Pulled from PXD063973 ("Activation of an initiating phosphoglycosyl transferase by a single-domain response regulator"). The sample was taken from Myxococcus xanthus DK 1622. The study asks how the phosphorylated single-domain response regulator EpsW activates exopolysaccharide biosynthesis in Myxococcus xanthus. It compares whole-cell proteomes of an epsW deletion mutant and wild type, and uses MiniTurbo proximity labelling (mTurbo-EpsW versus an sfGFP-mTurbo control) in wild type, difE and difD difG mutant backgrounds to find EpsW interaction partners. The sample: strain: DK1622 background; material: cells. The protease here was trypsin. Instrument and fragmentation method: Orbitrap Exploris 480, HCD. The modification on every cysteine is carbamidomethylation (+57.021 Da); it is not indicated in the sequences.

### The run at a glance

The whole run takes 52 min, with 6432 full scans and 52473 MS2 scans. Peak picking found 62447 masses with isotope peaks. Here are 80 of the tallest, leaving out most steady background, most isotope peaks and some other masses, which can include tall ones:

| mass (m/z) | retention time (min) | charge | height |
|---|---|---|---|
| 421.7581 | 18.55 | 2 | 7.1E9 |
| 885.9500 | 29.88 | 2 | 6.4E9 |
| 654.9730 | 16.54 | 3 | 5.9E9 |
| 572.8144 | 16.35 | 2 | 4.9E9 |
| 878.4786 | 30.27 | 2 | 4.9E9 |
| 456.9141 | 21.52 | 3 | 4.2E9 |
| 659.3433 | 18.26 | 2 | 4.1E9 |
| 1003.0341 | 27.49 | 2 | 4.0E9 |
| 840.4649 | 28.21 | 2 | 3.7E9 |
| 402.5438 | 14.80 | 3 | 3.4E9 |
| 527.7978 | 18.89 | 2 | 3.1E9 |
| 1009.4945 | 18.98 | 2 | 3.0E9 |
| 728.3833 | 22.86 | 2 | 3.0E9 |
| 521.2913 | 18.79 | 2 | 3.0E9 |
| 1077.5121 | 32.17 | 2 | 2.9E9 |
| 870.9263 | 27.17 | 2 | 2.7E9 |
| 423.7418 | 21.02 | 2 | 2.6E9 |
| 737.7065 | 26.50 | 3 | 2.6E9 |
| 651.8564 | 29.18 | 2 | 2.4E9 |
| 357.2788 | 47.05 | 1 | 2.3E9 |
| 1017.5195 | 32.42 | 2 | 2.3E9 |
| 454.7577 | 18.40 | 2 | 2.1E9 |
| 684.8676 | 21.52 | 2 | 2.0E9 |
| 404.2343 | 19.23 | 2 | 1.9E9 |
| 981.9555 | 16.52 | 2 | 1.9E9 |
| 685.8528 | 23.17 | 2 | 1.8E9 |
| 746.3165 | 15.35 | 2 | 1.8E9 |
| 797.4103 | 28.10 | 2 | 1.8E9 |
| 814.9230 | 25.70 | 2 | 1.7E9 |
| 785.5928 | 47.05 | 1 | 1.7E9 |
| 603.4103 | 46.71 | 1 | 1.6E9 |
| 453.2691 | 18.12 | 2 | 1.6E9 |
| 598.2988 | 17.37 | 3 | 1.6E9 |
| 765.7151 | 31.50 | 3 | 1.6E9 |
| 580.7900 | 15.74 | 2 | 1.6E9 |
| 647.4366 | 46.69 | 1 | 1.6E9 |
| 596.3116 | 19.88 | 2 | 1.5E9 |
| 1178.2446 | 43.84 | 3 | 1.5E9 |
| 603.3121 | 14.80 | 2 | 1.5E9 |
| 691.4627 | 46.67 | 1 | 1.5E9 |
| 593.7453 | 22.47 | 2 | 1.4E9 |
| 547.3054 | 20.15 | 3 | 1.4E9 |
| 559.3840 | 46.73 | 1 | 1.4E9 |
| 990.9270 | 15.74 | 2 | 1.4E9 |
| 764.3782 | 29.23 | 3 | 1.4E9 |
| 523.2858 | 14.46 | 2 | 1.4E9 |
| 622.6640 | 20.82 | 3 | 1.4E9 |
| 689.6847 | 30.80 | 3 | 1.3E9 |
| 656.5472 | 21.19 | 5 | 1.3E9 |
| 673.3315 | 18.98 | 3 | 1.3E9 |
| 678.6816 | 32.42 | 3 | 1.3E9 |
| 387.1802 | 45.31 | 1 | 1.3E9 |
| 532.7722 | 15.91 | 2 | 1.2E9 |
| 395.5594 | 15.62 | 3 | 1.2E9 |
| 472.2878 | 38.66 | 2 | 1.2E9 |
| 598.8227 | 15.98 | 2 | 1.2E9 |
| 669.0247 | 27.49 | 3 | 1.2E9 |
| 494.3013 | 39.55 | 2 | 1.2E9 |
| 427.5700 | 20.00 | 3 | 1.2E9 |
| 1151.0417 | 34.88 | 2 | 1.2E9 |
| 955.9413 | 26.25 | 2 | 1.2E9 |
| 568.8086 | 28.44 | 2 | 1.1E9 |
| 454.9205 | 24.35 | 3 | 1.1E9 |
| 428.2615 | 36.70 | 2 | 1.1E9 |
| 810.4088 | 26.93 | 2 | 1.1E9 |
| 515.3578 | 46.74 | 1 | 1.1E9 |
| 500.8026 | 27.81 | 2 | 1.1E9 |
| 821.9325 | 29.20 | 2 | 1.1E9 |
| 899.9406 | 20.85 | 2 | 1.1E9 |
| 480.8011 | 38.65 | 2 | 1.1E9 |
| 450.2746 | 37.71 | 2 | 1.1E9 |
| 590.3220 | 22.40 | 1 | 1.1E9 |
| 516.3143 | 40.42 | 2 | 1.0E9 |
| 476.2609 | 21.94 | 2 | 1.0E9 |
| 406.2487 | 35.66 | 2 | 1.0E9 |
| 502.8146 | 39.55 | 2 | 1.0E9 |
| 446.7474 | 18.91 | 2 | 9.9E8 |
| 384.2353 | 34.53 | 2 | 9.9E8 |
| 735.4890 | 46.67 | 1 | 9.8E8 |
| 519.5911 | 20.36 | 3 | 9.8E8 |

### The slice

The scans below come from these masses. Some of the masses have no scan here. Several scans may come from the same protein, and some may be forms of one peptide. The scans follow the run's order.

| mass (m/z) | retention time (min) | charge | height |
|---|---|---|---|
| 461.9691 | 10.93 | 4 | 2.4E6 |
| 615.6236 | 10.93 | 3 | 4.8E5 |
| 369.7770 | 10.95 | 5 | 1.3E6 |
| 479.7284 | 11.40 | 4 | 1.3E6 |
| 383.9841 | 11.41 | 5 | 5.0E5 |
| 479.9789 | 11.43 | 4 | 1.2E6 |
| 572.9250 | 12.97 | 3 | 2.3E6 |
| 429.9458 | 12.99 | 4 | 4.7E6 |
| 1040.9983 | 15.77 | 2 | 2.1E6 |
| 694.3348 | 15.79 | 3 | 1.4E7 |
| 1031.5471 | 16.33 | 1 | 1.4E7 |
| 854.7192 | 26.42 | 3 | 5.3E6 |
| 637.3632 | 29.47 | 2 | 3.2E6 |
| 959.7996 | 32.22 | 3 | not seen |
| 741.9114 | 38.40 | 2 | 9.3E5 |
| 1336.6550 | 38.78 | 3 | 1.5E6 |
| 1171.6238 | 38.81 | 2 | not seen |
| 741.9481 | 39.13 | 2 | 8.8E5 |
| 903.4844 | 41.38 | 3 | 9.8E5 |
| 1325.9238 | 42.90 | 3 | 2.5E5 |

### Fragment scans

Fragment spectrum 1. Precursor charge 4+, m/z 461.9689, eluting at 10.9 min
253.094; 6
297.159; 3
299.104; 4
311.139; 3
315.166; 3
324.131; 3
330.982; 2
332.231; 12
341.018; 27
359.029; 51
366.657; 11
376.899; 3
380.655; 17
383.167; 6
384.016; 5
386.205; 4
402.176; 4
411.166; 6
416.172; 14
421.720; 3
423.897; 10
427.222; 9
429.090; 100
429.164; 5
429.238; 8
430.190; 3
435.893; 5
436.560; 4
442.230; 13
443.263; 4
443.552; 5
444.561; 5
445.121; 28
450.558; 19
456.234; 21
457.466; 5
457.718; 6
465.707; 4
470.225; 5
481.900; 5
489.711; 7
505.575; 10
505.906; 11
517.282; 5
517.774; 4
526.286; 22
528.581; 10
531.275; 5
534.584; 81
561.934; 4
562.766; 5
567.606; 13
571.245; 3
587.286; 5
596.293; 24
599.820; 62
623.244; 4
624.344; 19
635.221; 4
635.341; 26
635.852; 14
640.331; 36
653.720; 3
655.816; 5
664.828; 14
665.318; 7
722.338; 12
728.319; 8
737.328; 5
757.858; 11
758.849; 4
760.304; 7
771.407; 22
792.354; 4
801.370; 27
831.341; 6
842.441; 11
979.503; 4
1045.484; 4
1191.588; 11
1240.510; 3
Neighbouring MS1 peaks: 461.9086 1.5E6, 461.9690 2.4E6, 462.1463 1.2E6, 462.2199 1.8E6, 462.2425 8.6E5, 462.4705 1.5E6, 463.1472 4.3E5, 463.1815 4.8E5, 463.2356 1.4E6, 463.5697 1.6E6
Hits: {"GSVSADHPDHAFYEGKK": "99%"}
Peak labels: 534.584 y14 3+; 801.370 y14 2+; 596.293 y10 2+; 771.407 y6; 624.344 y5; 664.828 y11 2+; 567.606 y15 3+; 332.231 y3; 722.338 y12 2+; 505.906 y13 3+ isotope; 757.858 y13 2+; 1191.588 y10; 842.441 y7; 505.575 y13 3+; 457.718 prec-NH3 4+; 411.166 internal SADH; 443.552 y11 3+; 481.900 y12 3+; 655.816 y11-H2O 2+; 457.466 prec-H2O 4+; 587.286 y10-H2O 2+; 443.263 y4-H2O; 979.503 y8; 386.205 y6 2+; 315.166 internal EGK; 421.720 y7 2+; 324.131 internal ADH; 297.159 internal EGK-H2O

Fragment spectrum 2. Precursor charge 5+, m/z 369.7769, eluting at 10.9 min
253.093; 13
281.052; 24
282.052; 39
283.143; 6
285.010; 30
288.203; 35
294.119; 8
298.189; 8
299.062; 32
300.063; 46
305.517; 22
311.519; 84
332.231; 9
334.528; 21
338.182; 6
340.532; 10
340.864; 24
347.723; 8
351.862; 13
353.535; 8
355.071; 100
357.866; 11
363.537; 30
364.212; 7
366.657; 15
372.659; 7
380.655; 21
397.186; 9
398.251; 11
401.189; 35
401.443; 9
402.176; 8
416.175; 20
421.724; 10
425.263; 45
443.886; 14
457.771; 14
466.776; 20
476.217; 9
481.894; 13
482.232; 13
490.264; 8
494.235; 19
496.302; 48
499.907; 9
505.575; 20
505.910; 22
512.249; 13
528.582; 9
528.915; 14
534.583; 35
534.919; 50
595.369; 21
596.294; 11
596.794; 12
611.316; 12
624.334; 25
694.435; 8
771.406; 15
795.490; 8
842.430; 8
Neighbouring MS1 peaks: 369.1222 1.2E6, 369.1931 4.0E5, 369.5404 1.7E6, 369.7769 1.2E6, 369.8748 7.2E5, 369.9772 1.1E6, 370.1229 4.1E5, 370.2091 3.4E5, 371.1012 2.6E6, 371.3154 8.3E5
The same neutral mass as scan 1, at another charge and at about the same time. Shared peaks include that scan's y5, y6, y7, y7 2+, y10 2+, y12 3+, y13 3+ and y14 3+.
Hits: {"GSVSADHPDHAFYEGKK": "90%"}
Peak labels: 534.919 y14 3+ isotope; 534.583 y14 3+; 624.334 y5; 505.910 y13 3+ isotope; 505.575 y13 3+; 771.406 y6; 482.232 y12 3+ isotope; 481.894 y12 3+; 596.794 y10 2+ isotope; 596.294 y10 2+; 421.724 y7 2+; 332.231 y3; 842.430 y7

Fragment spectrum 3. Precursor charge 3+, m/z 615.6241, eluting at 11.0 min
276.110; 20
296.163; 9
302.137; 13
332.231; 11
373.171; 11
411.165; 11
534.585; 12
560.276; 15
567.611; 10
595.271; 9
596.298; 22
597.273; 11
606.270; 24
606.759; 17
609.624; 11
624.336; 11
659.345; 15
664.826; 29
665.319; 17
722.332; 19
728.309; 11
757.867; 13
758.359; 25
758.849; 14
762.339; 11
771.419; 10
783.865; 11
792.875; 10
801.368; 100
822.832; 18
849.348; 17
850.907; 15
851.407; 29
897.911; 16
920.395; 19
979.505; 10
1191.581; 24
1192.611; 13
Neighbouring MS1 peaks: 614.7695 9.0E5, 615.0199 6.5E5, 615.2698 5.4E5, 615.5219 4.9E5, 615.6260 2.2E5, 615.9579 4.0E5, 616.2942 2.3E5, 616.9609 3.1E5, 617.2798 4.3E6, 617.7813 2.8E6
Same neutral mass as scan 2, at another charge and at about the same time. Shared peaks include that scan's y3, y5, y10 2+ and y14 3+.
Hits: {"GSVSADHPDHAFYEGKK": "99%"}
Peak labels: 801.368 y14 2+; 851.407 y15 2+ isotope; 664.826 y11 2+; 1191.581 y10; 596.298 y10 2+; 722.332 y12 2+; 850.907 y15 2+; 757.867 y13 2+; 534.585 y14 3+; 332.231 y3; 609.624 prec-H2O 3+; 411.165 internal SADH; 373.171 internal VSAD; 624.336 y5; 979.505 y8; 567.611 y15 3+

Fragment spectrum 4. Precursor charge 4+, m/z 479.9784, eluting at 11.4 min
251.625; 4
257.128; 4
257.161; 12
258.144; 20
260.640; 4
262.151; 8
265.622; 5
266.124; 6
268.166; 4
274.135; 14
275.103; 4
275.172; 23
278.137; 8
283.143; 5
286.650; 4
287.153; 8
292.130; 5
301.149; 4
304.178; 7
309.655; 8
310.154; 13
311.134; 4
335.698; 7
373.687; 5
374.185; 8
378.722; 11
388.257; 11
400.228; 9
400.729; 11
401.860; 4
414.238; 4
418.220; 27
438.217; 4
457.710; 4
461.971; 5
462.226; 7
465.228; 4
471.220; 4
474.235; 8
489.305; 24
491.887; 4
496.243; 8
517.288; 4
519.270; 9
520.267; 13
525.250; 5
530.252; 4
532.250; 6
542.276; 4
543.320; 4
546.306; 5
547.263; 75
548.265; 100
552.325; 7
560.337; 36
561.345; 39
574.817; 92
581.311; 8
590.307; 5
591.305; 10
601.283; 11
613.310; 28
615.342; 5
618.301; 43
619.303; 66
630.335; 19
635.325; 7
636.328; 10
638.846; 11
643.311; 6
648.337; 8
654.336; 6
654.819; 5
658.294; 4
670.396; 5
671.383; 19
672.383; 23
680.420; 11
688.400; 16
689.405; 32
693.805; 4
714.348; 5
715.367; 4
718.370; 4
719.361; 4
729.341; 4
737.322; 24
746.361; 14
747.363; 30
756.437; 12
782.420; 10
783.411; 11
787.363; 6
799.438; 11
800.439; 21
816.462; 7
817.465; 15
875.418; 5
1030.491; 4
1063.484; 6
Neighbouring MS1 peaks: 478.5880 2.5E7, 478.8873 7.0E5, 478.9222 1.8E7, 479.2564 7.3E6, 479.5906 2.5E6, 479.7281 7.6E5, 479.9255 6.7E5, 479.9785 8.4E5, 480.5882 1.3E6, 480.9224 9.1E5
Hits: {"AKGSVSADHPDHAFYEGK selected as M+1": "50%"}
Peak labels: 737.322 y13 2+; 257.161 b3; 496.243 y4; 462.226 y17 4+ isotope; 643.311 y5; 532.250 y9 2+; 1063.484 y9; 461.971 y17 4+; 714.348 y6; 693.805 y12 2+; 491.887 y13 3+; 658.294 y11 2+

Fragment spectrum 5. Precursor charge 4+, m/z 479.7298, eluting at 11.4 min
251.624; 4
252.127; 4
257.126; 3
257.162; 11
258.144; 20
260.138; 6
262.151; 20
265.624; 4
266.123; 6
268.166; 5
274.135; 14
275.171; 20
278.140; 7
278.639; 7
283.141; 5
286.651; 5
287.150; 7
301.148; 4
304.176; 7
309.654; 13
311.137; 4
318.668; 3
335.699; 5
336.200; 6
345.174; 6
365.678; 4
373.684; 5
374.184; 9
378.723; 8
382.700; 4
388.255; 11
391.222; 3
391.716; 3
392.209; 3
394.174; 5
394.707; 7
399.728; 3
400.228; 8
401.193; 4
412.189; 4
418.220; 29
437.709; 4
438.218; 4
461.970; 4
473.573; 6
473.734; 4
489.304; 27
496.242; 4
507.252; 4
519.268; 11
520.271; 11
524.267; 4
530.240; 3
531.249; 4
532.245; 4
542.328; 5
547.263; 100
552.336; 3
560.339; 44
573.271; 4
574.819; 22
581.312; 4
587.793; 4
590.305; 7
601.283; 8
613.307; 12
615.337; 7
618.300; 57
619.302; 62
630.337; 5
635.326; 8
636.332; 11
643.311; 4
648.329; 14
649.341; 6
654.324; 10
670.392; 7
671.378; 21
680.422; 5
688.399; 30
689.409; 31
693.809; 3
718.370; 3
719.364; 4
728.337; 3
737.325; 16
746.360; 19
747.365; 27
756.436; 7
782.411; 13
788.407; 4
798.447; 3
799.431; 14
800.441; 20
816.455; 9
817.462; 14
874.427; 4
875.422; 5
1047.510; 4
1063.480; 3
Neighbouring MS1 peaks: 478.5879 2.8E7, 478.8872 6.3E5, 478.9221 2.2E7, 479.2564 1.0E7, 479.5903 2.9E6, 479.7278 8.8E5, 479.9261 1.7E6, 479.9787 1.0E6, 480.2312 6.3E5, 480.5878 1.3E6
Hits: {"AKGSVSADHPDHAFYEGK": "90%"}
Peak labels: 737.325 y13 2+; 257.162 b3; 496.242 y4; 532.245 y9 2+; 643.311 y5; 461.970 y17 4+; 693.809 y12 2+; 1063.480 y9
Further peaks fit a co-eluting peptide: RFNEAQQATIQK, 3+, precursor 478.59. Ions: 275.171 y2; 304.176 b2; 388.255 y3; 418.220 b3; 489.304 y4; 547.263 b4; 560.339 y5; 618.300 b5; 688.399 y6; 746.360 b6; 816.455 y7

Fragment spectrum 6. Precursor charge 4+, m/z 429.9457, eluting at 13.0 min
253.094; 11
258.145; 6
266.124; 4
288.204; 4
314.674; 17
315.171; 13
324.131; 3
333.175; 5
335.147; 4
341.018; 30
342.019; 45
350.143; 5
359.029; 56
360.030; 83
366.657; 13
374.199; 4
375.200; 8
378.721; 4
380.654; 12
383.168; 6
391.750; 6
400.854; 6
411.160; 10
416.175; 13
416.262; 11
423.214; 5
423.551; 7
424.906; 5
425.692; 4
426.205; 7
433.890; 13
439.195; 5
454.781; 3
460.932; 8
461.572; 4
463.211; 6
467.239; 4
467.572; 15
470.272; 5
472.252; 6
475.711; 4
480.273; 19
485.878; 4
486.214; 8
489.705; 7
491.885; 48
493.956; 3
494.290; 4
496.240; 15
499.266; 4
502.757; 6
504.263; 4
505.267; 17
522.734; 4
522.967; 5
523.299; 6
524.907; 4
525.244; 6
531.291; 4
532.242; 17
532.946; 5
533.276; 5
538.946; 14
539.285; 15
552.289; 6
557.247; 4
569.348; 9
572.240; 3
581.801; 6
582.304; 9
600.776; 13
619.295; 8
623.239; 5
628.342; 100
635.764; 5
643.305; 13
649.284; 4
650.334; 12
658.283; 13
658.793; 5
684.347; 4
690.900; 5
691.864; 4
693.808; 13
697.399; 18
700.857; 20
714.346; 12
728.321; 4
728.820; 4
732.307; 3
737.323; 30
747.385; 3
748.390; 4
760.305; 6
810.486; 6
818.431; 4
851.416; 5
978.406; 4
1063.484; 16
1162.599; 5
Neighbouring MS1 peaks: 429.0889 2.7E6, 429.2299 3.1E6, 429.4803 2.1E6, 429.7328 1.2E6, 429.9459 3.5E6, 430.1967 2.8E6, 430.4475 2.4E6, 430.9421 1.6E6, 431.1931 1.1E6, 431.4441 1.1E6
Against scan 1, this peptide measures about 128.09 Da lighter. Shifted by that mass, divided by the ion's charge: scan 1's y5 to 496.240 (y4 here), y6 to 643.305 (y5 here), y7 to 714.346 (y6 here), y10 to 1063.484 (y9 here), y10 2+ to 532.242 (y9 2+ here).
Hits: {"GSVSADHPDHAFYEGK": "99%"}
Peak labels: 491.885 y13 3+; 737.323 y13 2+; 532.242 y9 2+; 1063.484 y9; 496.240 y4; 693.808 y12 2+; 315.171 y3-H2O; 600.776 y10 2+; 658.283 y11 2+; 643.305 y5; 714.346 y6; 411.160 internal SADH; 426.205 y7 2+; 525.244 y14 3+ isotope; 400.854 y10 3+; 258.145 internal VSA; 439.195 y11 3+; 333.175 y3; 350.143 internal DHP; 335.147 b10 3+; 728.820 y13-H2O 2+ isotope; 425.692 prec-NH3 4+; 524.907 y14 3+; 728.321 y13-H2O 2+; 649.284 y11-H2O 2+; 324.131 internal ADH
Further peaks fit a co-eluting peptide: VTITHSSGLAKDEVEK, 4+, precursor 429.23. Ions: 504.263 y4; 619.295 y5; 747.385 y6; 818.431 y7; 1162.599 y11

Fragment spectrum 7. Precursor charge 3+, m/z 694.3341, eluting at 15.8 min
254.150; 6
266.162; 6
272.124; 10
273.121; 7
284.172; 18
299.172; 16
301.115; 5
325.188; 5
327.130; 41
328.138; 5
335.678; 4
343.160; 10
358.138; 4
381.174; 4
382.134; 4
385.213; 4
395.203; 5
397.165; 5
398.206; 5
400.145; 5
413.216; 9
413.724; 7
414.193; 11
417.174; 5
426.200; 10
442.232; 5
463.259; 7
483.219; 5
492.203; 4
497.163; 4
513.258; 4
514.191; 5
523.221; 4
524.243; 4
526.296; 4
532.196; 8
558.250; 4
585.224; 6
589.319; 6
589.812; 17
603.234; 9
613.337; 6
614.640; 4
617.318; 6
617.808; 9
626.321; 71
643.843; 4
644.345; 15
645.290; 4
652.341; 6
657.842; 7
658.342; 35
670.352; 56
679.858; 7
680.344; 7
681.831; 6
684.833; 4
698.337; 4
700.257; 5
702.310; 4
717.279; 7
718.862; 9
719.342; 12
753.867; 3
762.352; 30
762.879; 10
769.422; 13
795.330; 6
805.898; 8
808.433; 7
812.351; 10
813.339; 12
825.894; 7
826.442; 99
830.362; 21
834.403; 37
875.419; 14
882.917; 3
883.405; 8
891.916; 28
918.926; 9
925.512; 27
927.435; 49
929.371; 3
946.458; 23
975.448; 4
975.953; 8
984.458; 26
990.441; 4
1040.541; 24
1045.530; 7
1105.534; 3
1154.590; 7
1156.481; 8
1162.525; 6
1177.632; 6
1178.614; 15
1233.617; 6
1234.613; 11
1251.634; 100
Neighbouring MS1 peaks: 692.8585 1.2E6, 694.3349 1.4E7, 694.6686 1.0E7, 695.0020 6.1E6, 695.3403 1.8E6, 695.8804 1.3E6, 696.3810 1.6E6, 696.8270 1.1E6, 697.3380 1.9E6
Hits: {"INADGSSGQPNDVGVGSIEHK": "99%"}
Peak labels: 1251.634 y12; 826.442 y8; 626.321 y12 2+; 670.352 y6; 927.435 y19 2+; 327.130 internal PND; 834.403 y17 2+; 891.916 y18 2+; 925.512 y9; 984.458 y20 2+; 1040.541 y10; 830.362 b9; 284.172 y2; 299.172 b3; 769.422 y7; 813.339 b9-NH3; 414.193 b4; 1234.613 y12-NH3; 426.200 internal PNDV; 812.351 b9-H2O; 413.216 y3; 718.862 y14 2+; 918.926 y19-NH3 2+; 617.808 y12-NH3 2+; 975.953 y20-NH3 2+; 1156.481 b12; 883.405 y18-NH3 2+; 805.898 y16 2+; 413.724 y8 2+; 273.121 internal SGQ; 1154.590 y11; 463.259 y9 2+; 808.433 y8-H2O; 825.894 y17-NH3 2+; 1233.617 y12-H2O; 617.318 y12-H2O 2+; 266.162 y2-H2O; 613.337 y5; 681.831 y13-NH3 2+; 652.341 y6-H2O; 483.219 internal PNDVG; 395.203 y3-H2O; 301.115 internal NAD; 335.678 y6 2+; 526.296 y4; 702.310 b8; 645.290 b7; 558.250 b6; 385.213 y7 2+; 358.138 internal NADG; 975.448 y20-H2O 2+; 882.917 y18-H2O 2+; 753.867 y15-NH3 2+
Further peaks fit a co-eluting peptide: AEAAVALGESQDAR, 2+, precursor 694.34. Ions: 272.124 b3; 343.160 b4; 442.232 b5; 875.419 y8; 946.458 y9; 1045.530 y10

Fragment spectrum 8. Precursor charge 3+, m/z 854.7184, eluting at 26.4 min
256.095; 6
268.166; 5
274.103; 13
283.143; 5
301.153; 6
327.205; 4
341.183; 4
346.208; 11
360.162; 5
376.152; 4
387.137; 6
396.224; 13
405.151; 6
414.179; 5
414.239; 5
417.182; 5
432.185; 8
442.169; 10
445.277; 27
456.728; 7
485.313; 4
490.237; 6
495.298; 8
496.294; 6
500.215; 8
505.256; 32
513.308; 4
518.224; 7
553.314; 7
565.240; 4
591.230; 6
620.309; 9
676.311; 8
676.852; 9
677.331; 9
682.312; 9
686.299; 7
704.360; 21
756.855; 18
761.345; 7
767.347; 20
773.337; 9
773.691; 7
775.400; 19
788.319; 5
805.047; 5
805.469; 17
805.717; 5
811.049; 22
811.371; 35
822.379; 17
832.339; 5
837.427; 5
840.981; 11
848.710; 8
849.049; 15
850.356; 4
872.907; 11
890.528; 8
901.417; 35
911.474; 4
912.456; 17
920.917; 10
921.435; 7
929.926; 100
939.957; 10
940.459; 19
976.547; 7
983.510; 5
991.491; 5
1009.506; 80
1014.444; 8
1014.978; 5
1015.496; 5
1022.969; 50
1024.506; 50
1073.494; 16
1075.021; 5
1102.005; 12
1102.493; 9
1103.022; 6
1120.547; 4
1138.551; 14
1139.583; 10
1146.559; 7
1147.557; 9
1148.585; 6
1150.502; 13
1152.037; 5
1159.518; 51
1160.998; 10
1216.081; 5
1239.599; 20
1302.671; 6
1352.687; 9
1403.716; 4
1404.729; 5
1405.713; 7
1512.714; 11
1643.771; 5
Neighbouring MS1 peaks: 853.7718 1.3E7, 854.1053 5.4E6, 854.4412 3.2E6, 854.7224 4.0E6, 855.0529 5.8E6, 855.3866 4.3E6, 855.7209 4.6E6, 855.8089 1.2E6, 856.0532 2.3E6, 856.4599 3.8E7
Hits: {"MLN[Deamidated]GTWGGTMCLTEPHAGSDVGAAK": "98%"}
Peak labels: 929.926 y19 2+; 1009.506 y11; 1159.518 y23 2+; 1022.969 y20 2+; 901.417 y18 2+; 505.256 y11 2+; 445.277 y5; 704.360 y8; 1239.599 y13; 775.400 y9; 756.855 y15 2+; 912.456 y10; 822.379 y16 2+; 1073.494 y21 2+; 849.049 prec-NH3 3+; 1138.551 y12; 1150.502 y23-H2O 2+; 274.103 internal N[Deamidated]GT; 1102.005 y22 2+; 1512.714 y15; 346.208 y4; 872.907 y17 2+; 920.917 y19-H2O 2+; 1352.687 y14; 620.309 y13 2+; 676.852 y14 2+; 848.710 prec-H2O 3+; 1014.444 y20-NH3 2+; 500.215 b5-H2O; 518.224 b5; 456.728 y10 2+; 686.299 b6-H2O; 490.237 a5; 256.095 internal N[Deamidated]GT-H2O; 360.162 b3; 1643.771 y16; 991.491 y11-H2O; 417.182 b4; 1120.547 y12-H2O; 565.240 internal PHAGSD

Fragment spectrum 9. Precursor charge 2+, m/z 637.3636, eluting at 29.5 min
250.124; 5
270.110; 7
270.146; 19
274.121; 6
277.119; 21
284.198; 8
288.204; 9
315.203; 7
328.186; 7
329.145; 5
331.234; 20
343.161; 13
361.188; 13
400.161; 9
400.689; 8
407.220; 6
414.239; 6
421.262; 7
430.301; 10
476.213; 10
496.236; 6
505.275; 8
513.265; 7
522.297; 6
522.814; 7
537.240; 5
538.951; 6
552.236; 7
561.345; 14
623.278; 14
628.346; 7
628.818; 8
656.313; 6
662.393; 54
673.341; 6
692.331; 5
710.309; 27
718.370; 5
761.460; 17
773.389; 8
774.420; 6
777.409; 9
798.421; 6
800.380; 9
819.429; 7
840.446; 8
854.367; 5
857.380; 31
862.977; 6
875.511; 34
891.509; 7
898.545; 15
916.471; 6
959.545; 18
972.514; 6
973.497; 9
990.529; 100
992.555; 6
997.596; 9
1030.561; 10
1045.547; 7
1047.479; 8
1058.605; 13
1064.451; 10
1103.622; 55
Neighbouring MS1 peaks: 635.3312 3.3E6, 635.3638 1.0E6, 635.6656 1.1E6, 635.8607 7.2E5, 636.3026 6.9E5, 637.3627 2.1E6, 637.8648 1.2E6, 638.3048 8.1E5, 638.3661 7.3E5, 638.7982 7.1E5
Hits: {"AVIDNVTMVLAK": "99%"}
Peak labels: 990.529 y9; 1103.622 y10; 662.393 y6; 875.511 y8; 331.234 y3; 761.460 y7; 561.345 y5; 343.161 internal IDN; 430.301 y4; 973.497 y9-NH3; 284.198 b3; 513.265 b5; 328.186 internal VID; 496.236 b5-NH3; 972.514 y9-H2O; 329.145 internal DNV

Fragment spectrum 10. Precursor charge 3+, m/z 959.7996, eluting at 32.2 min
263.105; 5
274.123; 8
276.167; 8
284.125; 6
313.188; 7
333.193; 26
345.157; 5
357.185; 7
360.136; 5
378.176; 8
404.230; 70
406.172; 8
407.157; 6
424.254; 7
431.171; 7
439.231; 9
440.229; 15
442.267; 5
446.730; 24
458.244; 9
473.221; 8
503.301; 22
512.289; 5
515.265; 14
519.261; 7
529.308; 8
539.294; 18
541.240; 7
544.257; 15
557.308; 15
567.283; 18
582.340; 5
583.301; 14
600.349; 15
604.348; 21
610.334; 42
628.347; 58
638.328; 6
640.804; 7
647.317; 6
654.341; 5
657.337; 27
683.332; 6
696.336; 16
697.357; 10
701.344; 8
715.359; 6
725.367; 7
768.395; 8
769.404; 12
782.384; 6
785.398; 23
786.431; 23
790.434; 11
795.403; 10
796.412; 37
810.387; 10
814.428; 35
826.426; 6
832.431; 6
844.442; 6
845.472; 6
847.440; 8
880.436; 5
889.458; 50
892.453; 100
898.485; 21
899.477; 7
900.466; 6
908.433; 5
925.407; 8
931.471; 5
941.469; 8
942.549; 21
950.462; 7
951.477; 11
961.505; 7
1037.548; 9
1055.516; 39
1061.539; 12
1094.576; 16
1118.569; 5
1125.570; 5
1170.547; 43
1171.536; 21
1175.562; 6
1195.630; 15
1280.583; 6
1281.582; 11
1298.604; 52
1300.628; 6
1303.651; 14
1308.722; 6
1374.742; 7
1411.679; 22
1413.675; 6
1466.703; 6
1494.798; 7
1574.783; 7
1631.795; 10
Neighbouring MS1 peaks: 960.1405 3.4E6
Hits: {"LCAQAIQIYGGAGYIQDYPVEQYTR": "99%"}
Peak labels: 892.453 y7; 1298.604 y10; 1170.547 y9; 1055.516 y8; 657.337 b6; 446.730 y7 2+; 785.398 b7; 1411.679 y11; 898.485 b8; 567.283 y4; 696.336 y5; 544.257 b5; 1303.651 b13; 1061.539 b9; 1281.582 y10-NH3; 795.403 y6; 439.231 y3; 276.167 y2; 274.123 b2; 473.221 b4; 519.261 y8-H2O 2+; 431.171 internal CAQA; 313.188 internal QAI; 640.804 y10-H2O 2+; 1280.583 y10-H2O; 1466.703 b14; 407.157 internal QDY; 1118.569 b10; 345.157 b3; 360.136 internal CAQ

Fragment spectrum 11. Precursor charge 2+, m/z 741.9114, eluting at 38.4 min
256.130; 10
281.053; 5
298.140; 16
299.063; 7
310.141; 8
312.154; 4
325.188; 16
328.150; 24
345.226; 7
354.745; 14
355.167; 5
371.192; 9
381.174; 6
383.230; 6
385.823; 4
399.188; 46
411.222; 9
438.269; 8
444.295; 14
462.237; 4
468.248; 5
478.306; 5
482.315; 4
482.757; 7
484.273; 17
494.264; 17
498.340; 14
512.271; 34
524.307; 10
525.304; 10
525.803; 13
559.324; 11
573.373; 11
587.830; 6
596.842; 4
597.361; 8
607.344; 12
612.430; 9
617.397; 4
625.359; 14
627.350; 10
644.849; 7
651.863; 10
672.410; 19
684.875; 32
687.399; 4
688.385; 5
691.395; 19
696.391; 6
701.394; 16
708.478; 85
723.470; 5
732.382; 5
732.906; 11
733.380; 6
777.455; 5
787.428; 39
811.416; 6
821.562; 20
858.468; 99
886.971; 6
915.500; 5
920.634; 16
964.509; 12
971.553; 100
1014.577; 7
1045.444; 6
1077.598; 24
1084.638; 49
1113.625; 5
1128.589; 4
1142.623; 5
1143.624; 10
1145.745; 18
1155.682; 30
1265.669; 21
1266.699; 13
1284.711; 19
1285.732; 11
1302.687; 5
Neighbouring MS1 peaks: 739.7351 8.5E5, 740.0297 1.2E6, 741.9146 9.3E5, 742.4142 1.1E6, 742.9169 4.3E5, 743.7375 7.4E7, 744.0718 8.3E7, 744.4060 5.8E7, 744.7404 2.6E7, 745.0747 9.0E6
Hits: {"TPEALLADLDVLGR": "99%"}
Peak labels: 971.553 y9; 858.468 y8; 1084.638 y10; 399.188 b4; 787.428 y7; 512.271 b5; 1155.682 y11; 328.150 b3; 672.410 y6; 691.395 y13 2+; 1284.711 y12; 494.264 b5-H2O; 298.140 internal PEA; 444.295 y4; 625.359 b6; 1266.699 y12-H2O; 607.344 b6-H2O; 732.906 prec-H2O 2+; 559.324 y5; 524.307 internal PEALL; 411.222 internal PEAL; 371.192 a4; 310.141 b3-H2O; 597.361 a6; 345.226 y3; 696.391 b7; 811.416 b8; 381.174 b4-H2O

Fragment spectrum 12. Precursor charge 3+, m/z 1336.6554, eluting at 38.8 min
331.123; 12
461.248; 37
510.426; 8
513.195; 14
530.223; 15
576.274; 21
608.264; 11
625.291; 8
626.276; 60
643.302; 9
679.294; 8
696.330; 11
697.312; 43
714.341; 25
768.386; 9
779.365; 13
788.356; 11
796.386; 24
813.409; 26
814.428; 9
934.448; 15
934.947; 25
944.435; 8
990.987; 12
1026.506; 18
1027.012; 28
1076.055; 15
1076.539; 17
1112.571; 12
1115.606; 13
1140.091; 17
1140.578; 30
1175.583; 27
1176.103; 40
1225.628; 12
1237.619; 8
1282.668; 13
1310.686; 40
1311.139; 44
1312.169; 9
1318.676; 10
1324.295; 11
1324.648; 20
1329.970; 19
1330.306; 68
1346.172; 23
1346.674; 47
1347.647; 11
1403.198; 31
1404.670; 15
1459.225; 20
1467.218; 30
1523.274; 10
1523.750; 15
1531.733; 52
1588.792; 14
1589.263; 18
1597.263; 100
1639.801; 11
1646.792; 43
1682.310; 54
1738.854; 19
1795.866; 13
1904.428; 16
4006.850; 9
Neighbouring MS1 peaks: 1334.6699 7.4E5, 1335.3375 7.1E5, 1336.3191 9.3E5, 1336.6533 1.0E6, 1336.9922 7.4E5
Hits: no confident match

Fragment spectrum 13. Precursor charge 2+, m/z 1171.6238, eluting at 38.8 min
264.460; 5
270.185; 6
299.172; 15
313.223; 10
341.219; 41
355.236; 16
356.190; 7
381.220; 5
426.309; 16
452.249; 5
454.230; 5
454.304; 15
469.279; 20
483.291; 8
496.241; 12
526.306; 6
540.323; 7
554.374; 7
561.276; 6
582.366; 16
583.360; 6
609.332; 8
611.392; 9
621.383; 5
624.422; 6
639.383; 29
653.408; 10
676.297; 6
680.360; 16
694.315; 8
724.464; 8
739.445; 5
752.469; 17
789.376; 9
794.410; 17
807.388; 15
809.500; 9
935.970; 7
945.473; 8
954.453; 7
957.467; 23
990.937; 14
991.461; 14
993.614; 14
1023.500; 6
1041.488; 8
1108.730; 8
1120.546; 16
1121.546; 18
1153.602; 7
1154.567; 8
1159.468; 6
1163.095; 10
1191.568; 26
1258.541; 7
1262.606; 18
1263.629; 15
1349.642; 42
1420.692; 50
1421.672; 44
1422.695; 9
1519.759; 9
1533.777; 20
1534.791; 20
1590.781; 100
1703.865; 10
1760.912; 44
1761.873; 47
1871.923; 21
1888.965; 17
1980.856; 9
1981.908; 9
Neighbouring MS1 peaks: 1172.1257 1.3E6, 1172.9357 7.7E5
Hits: {"IAVGIQGIGLASAAYYNALDYAK": "99%"}
Peak labels: 1590.781 y15; 1420.692 y13; 1760.912 y17; 1349.642 y12; 341.219 b4; 639.383 b7; 1191.568 y10; 957.467 y8; 1871.923 y18-NH3; 1534.791 y14 isotope; 1533.777 y14; 1262.606 y11; 1121.546 y9 isotope; 752.469 b8; 1888.965 y18; 794.410 y7; 582.366 b6; 355.236 internal IGLA; 426.309 a5; 1120.546 y9; 680.360 y6; 454.304 b5; 299.172 internal GIQ; 993.614 b11; 496.241 y4; 1703.865 y16; 313.223 a4; 1163.095 prec-NH3 2+; 611.392 a7; 809.500 b9; 609.332 y5; 935.970 y18-H2O 2+; 270.185 internal VGI; 381.220 y3; 621.383 b7-H2O

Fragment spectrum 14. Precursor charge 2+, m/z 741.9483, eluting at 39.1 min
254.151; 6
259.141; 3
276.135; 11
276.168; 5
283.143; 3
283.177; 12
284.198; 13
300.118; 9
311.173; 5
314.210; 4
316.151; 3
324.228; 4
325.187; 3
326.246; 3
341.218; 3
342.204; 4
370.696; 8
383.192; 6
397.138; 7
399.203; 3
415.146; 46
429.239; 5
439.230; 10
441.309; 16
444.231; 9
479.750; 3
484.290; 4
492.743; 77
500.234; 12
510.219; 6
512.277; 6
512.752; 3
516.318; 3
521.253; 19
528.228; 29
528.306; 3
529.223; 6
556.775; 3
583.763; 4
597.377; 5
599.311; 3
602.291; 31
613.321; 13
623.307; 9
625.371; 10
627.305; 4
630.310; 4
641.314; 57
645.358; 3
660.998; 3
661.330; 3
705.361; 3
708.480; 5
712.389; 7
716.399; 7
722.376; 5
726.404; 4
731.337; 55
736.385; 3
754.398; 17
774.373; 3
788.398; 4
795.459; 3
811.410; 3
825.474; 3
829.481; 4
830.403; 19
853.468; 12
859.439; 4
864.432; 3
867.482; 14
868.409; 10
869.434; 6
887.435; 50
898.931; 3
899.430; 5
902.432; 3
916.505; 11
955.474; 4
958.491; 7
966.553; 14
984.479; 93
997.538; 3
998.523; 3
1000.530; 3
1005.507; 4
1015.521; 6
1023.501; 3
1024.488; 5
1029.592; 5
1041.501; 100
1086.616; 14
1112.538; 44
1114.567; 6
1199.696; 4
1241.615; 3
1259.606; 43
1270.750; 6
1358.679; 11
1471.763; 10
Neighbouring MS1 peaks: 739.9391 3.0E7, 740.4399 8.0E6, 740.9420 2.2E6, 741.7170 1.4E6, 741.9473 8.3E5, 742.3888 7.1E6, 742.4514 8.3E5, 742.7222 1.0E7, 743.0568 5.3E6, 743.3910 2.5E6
Hits: {"VLALGLSLAELEVR": "90%"}
Peak labels: 1086.616 y10; 284.198 b3; 916.505 y8; 716.399 y6; 1270.750 y12; 1029.592 y9; 1199.696 y11; 829.481 y7; 645.358 y5; 516.318 y4
Further peaks fit a co-eluting peptide: LLPDSDILVFAGPGVEYYTR, 3+, precursor 742.39. Ions: 276.168 y2; 324.228 b3; 439.230 y3; 602.291 y4; 641.314 b6; 731.337 y5; 754.398 b7; 830.403 y6; 867.482 b8; 966.553 b9; 984.479 y8; 1041.501 y9; 1112.538 y10; 1259.606 y11; 1358.679 y12; 1471.763 y13

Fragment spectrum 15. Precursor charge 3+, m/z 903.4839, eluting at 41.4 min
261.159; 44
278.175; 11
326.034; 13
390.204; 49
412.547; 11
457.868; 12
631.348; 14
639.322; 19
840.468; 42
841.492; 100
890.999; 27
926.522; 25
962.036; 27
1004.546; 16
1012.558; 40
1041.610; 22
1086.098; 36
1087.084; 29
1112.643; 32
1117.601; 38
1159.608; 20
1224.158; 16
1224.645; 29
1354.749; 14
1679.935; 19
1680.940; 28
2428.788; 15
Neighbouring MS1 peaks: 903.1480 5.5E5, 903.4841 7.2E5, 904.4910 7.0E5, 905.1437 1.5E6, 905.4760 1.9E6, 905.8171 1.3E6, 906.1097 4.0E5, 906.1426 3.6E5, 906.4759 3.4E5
Hits: {"FLEFFTAATPVEEIASLPIGSRPSK selected as M+1": "99%"}
Peak labels: 841.492 y8; 390.204 b3; 261.159 b2; 840.468 y16 2+; 1012.558 y20 2+; 1086.098 y21 2+; 1112.643 y11; 1224.645 b11; 1680.940 y16 isotope; 962.036 y19 2+; 890.999 y17 2+; 926.522 y18 2+; 1041.610 y10; 1159.608 y22 2+; 1679.935 y16; 1224.158 y23 2+; 631.348 y6; 1354.749 y13

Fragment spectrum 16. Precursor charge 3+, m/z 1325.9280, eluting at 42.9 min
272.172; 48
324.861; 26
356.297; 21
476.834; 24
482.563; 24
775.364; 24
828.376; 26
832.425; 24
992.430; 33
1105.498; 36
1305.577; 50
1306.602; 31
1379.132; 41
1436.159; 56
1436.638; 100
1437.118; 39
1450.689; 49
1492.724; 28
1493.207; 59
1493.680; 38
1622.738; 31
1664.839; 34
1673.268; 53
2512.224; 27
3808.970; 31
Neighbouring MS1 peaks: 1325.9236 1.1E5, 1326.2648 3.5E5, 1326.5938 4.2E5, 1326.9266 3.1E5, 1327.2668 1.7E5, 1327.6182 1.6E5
Hits: {"MGINGSATCVIN[Deamidated]FGESDNCVGELVGTVEHVGMSQMFK": "35%", "MGIN[Deamidated]GSATCVINFGESDNCVGELVGTVEHVGMSQMFK": "25%"}
Peak labels, assuming the first: 1436.638 y26 2+; 1673.268 y30 2+; 1305.577 y24 2+; 1450.689 y13; 1379.132 y25 2+; 1622.738 y29 2+; 828.376 y7; 775.364 y14 2+

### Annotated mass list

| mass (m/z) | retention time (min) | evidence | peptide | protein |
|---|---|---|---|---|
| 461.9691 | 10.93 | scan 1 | GSVSADHPDHAFYEGKK | Acyl-CoA dehydrogenase (Q1D3D6) |
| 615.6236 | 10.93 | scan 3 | GSVSADHPDHAFYEGKK | Acyl-CoA dehydrogenase (Q1D3D6) |
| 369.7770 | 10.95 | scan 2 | GSVSADHPDHAFYEGKK | Acyl-CoA dehydrogenase (Q1D3D6) |
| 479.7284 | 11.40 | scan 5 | AKGSVSADHPDHAFYEGK | Acyl-CoA dehydrogenase (Q1D3D6) |
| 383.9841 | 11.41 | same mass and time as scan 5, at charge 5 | AKGSVSADHPDHAFYEGK | Acyl-CoA dehydrogenase (Q1D3D6) |
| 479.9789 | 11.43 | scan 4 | AKGSVSADHPDHAFYEGK selected as M+1 (uncertain) | Acyl-CoA dehydrogenase (Q1D3D6), if the peptide is right |
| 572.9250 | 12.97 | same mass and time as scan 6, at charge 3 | GSVSADHPDHAFYEGK | Acyl-CoA dehydrogenase (Q1D3D6) |
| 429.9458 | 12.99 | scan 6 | GSVSADHPDHAFYEGK | Acyl-CoA dehydrogenase (Q1D3D6) |
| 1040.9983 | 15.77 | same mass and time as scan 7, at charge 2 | INADGSSGQPNDVGVGSIEHK | Acyl-CoA dehydrogenase (Q1D3D6) |
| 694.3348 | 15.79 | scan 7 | INADGSSGQPNDVGVGSIEHK | Acyl-CoA dehydrogenase (Q1D3D6) |
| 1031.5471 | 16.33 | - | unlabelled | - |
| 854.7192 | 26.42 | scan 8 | MLN[Deamidated]GTWGGTMCLTEPHAGSDVGAAK | Acyl-CoA dehydrogenase (Q1D3D6) |
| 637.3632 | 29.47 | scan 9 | AVIDNVTMVLAK | ppc |
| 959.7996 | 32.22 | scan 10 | LCAQAIQIYGGAGYIQDYPVEQYTR | Acyl-CoA dehydrogenase (Q1D3D6) |
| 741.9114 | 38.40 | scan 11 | TPEALLADLDVLGR | ppc |
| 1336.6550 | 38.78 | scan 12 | unlabelled | - |
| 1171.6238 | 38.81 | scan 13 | IAVGIQGIGLASAAYYNALDYAK | Acyl-CoA dehydrogenase (Q1D3D6) |
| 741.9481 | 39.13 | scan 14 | VLALGLSLAELEVR | ppc |
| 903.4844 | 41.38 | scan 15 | FLEFFTAATPVEEIASLPIGSRPSK selected as M+1 | ppc |
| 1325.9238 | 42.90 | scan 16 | MGINGSATCVIN[Deamidated]FGESDNCVGELVGTVEHVGMSQMFK (only a guess) | Acyl-CoA dehydrogenase (Q1D3D6), if the peptide is right |

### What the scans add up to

- Scans 1, 2, 3, 5, 6, 7, 8, 10 and 13: 7 peptides of Acyl-CoA dehydrogenase (MXAN_4671, Q1D3D6). These scans cover residues 157-181, 240-260, 304-326, 417-441 and 557-575 of its 614 residues. Scans 4 and 16 may belong here too.
- Scans 9, 11, 14 and 15: 4 peptides of Phosphoenolpyruvate carboxylase (ppc, Q1D3N4). These scans cover residues 378-391, 413-426, 692-716 and 776-787 of its 889 residues.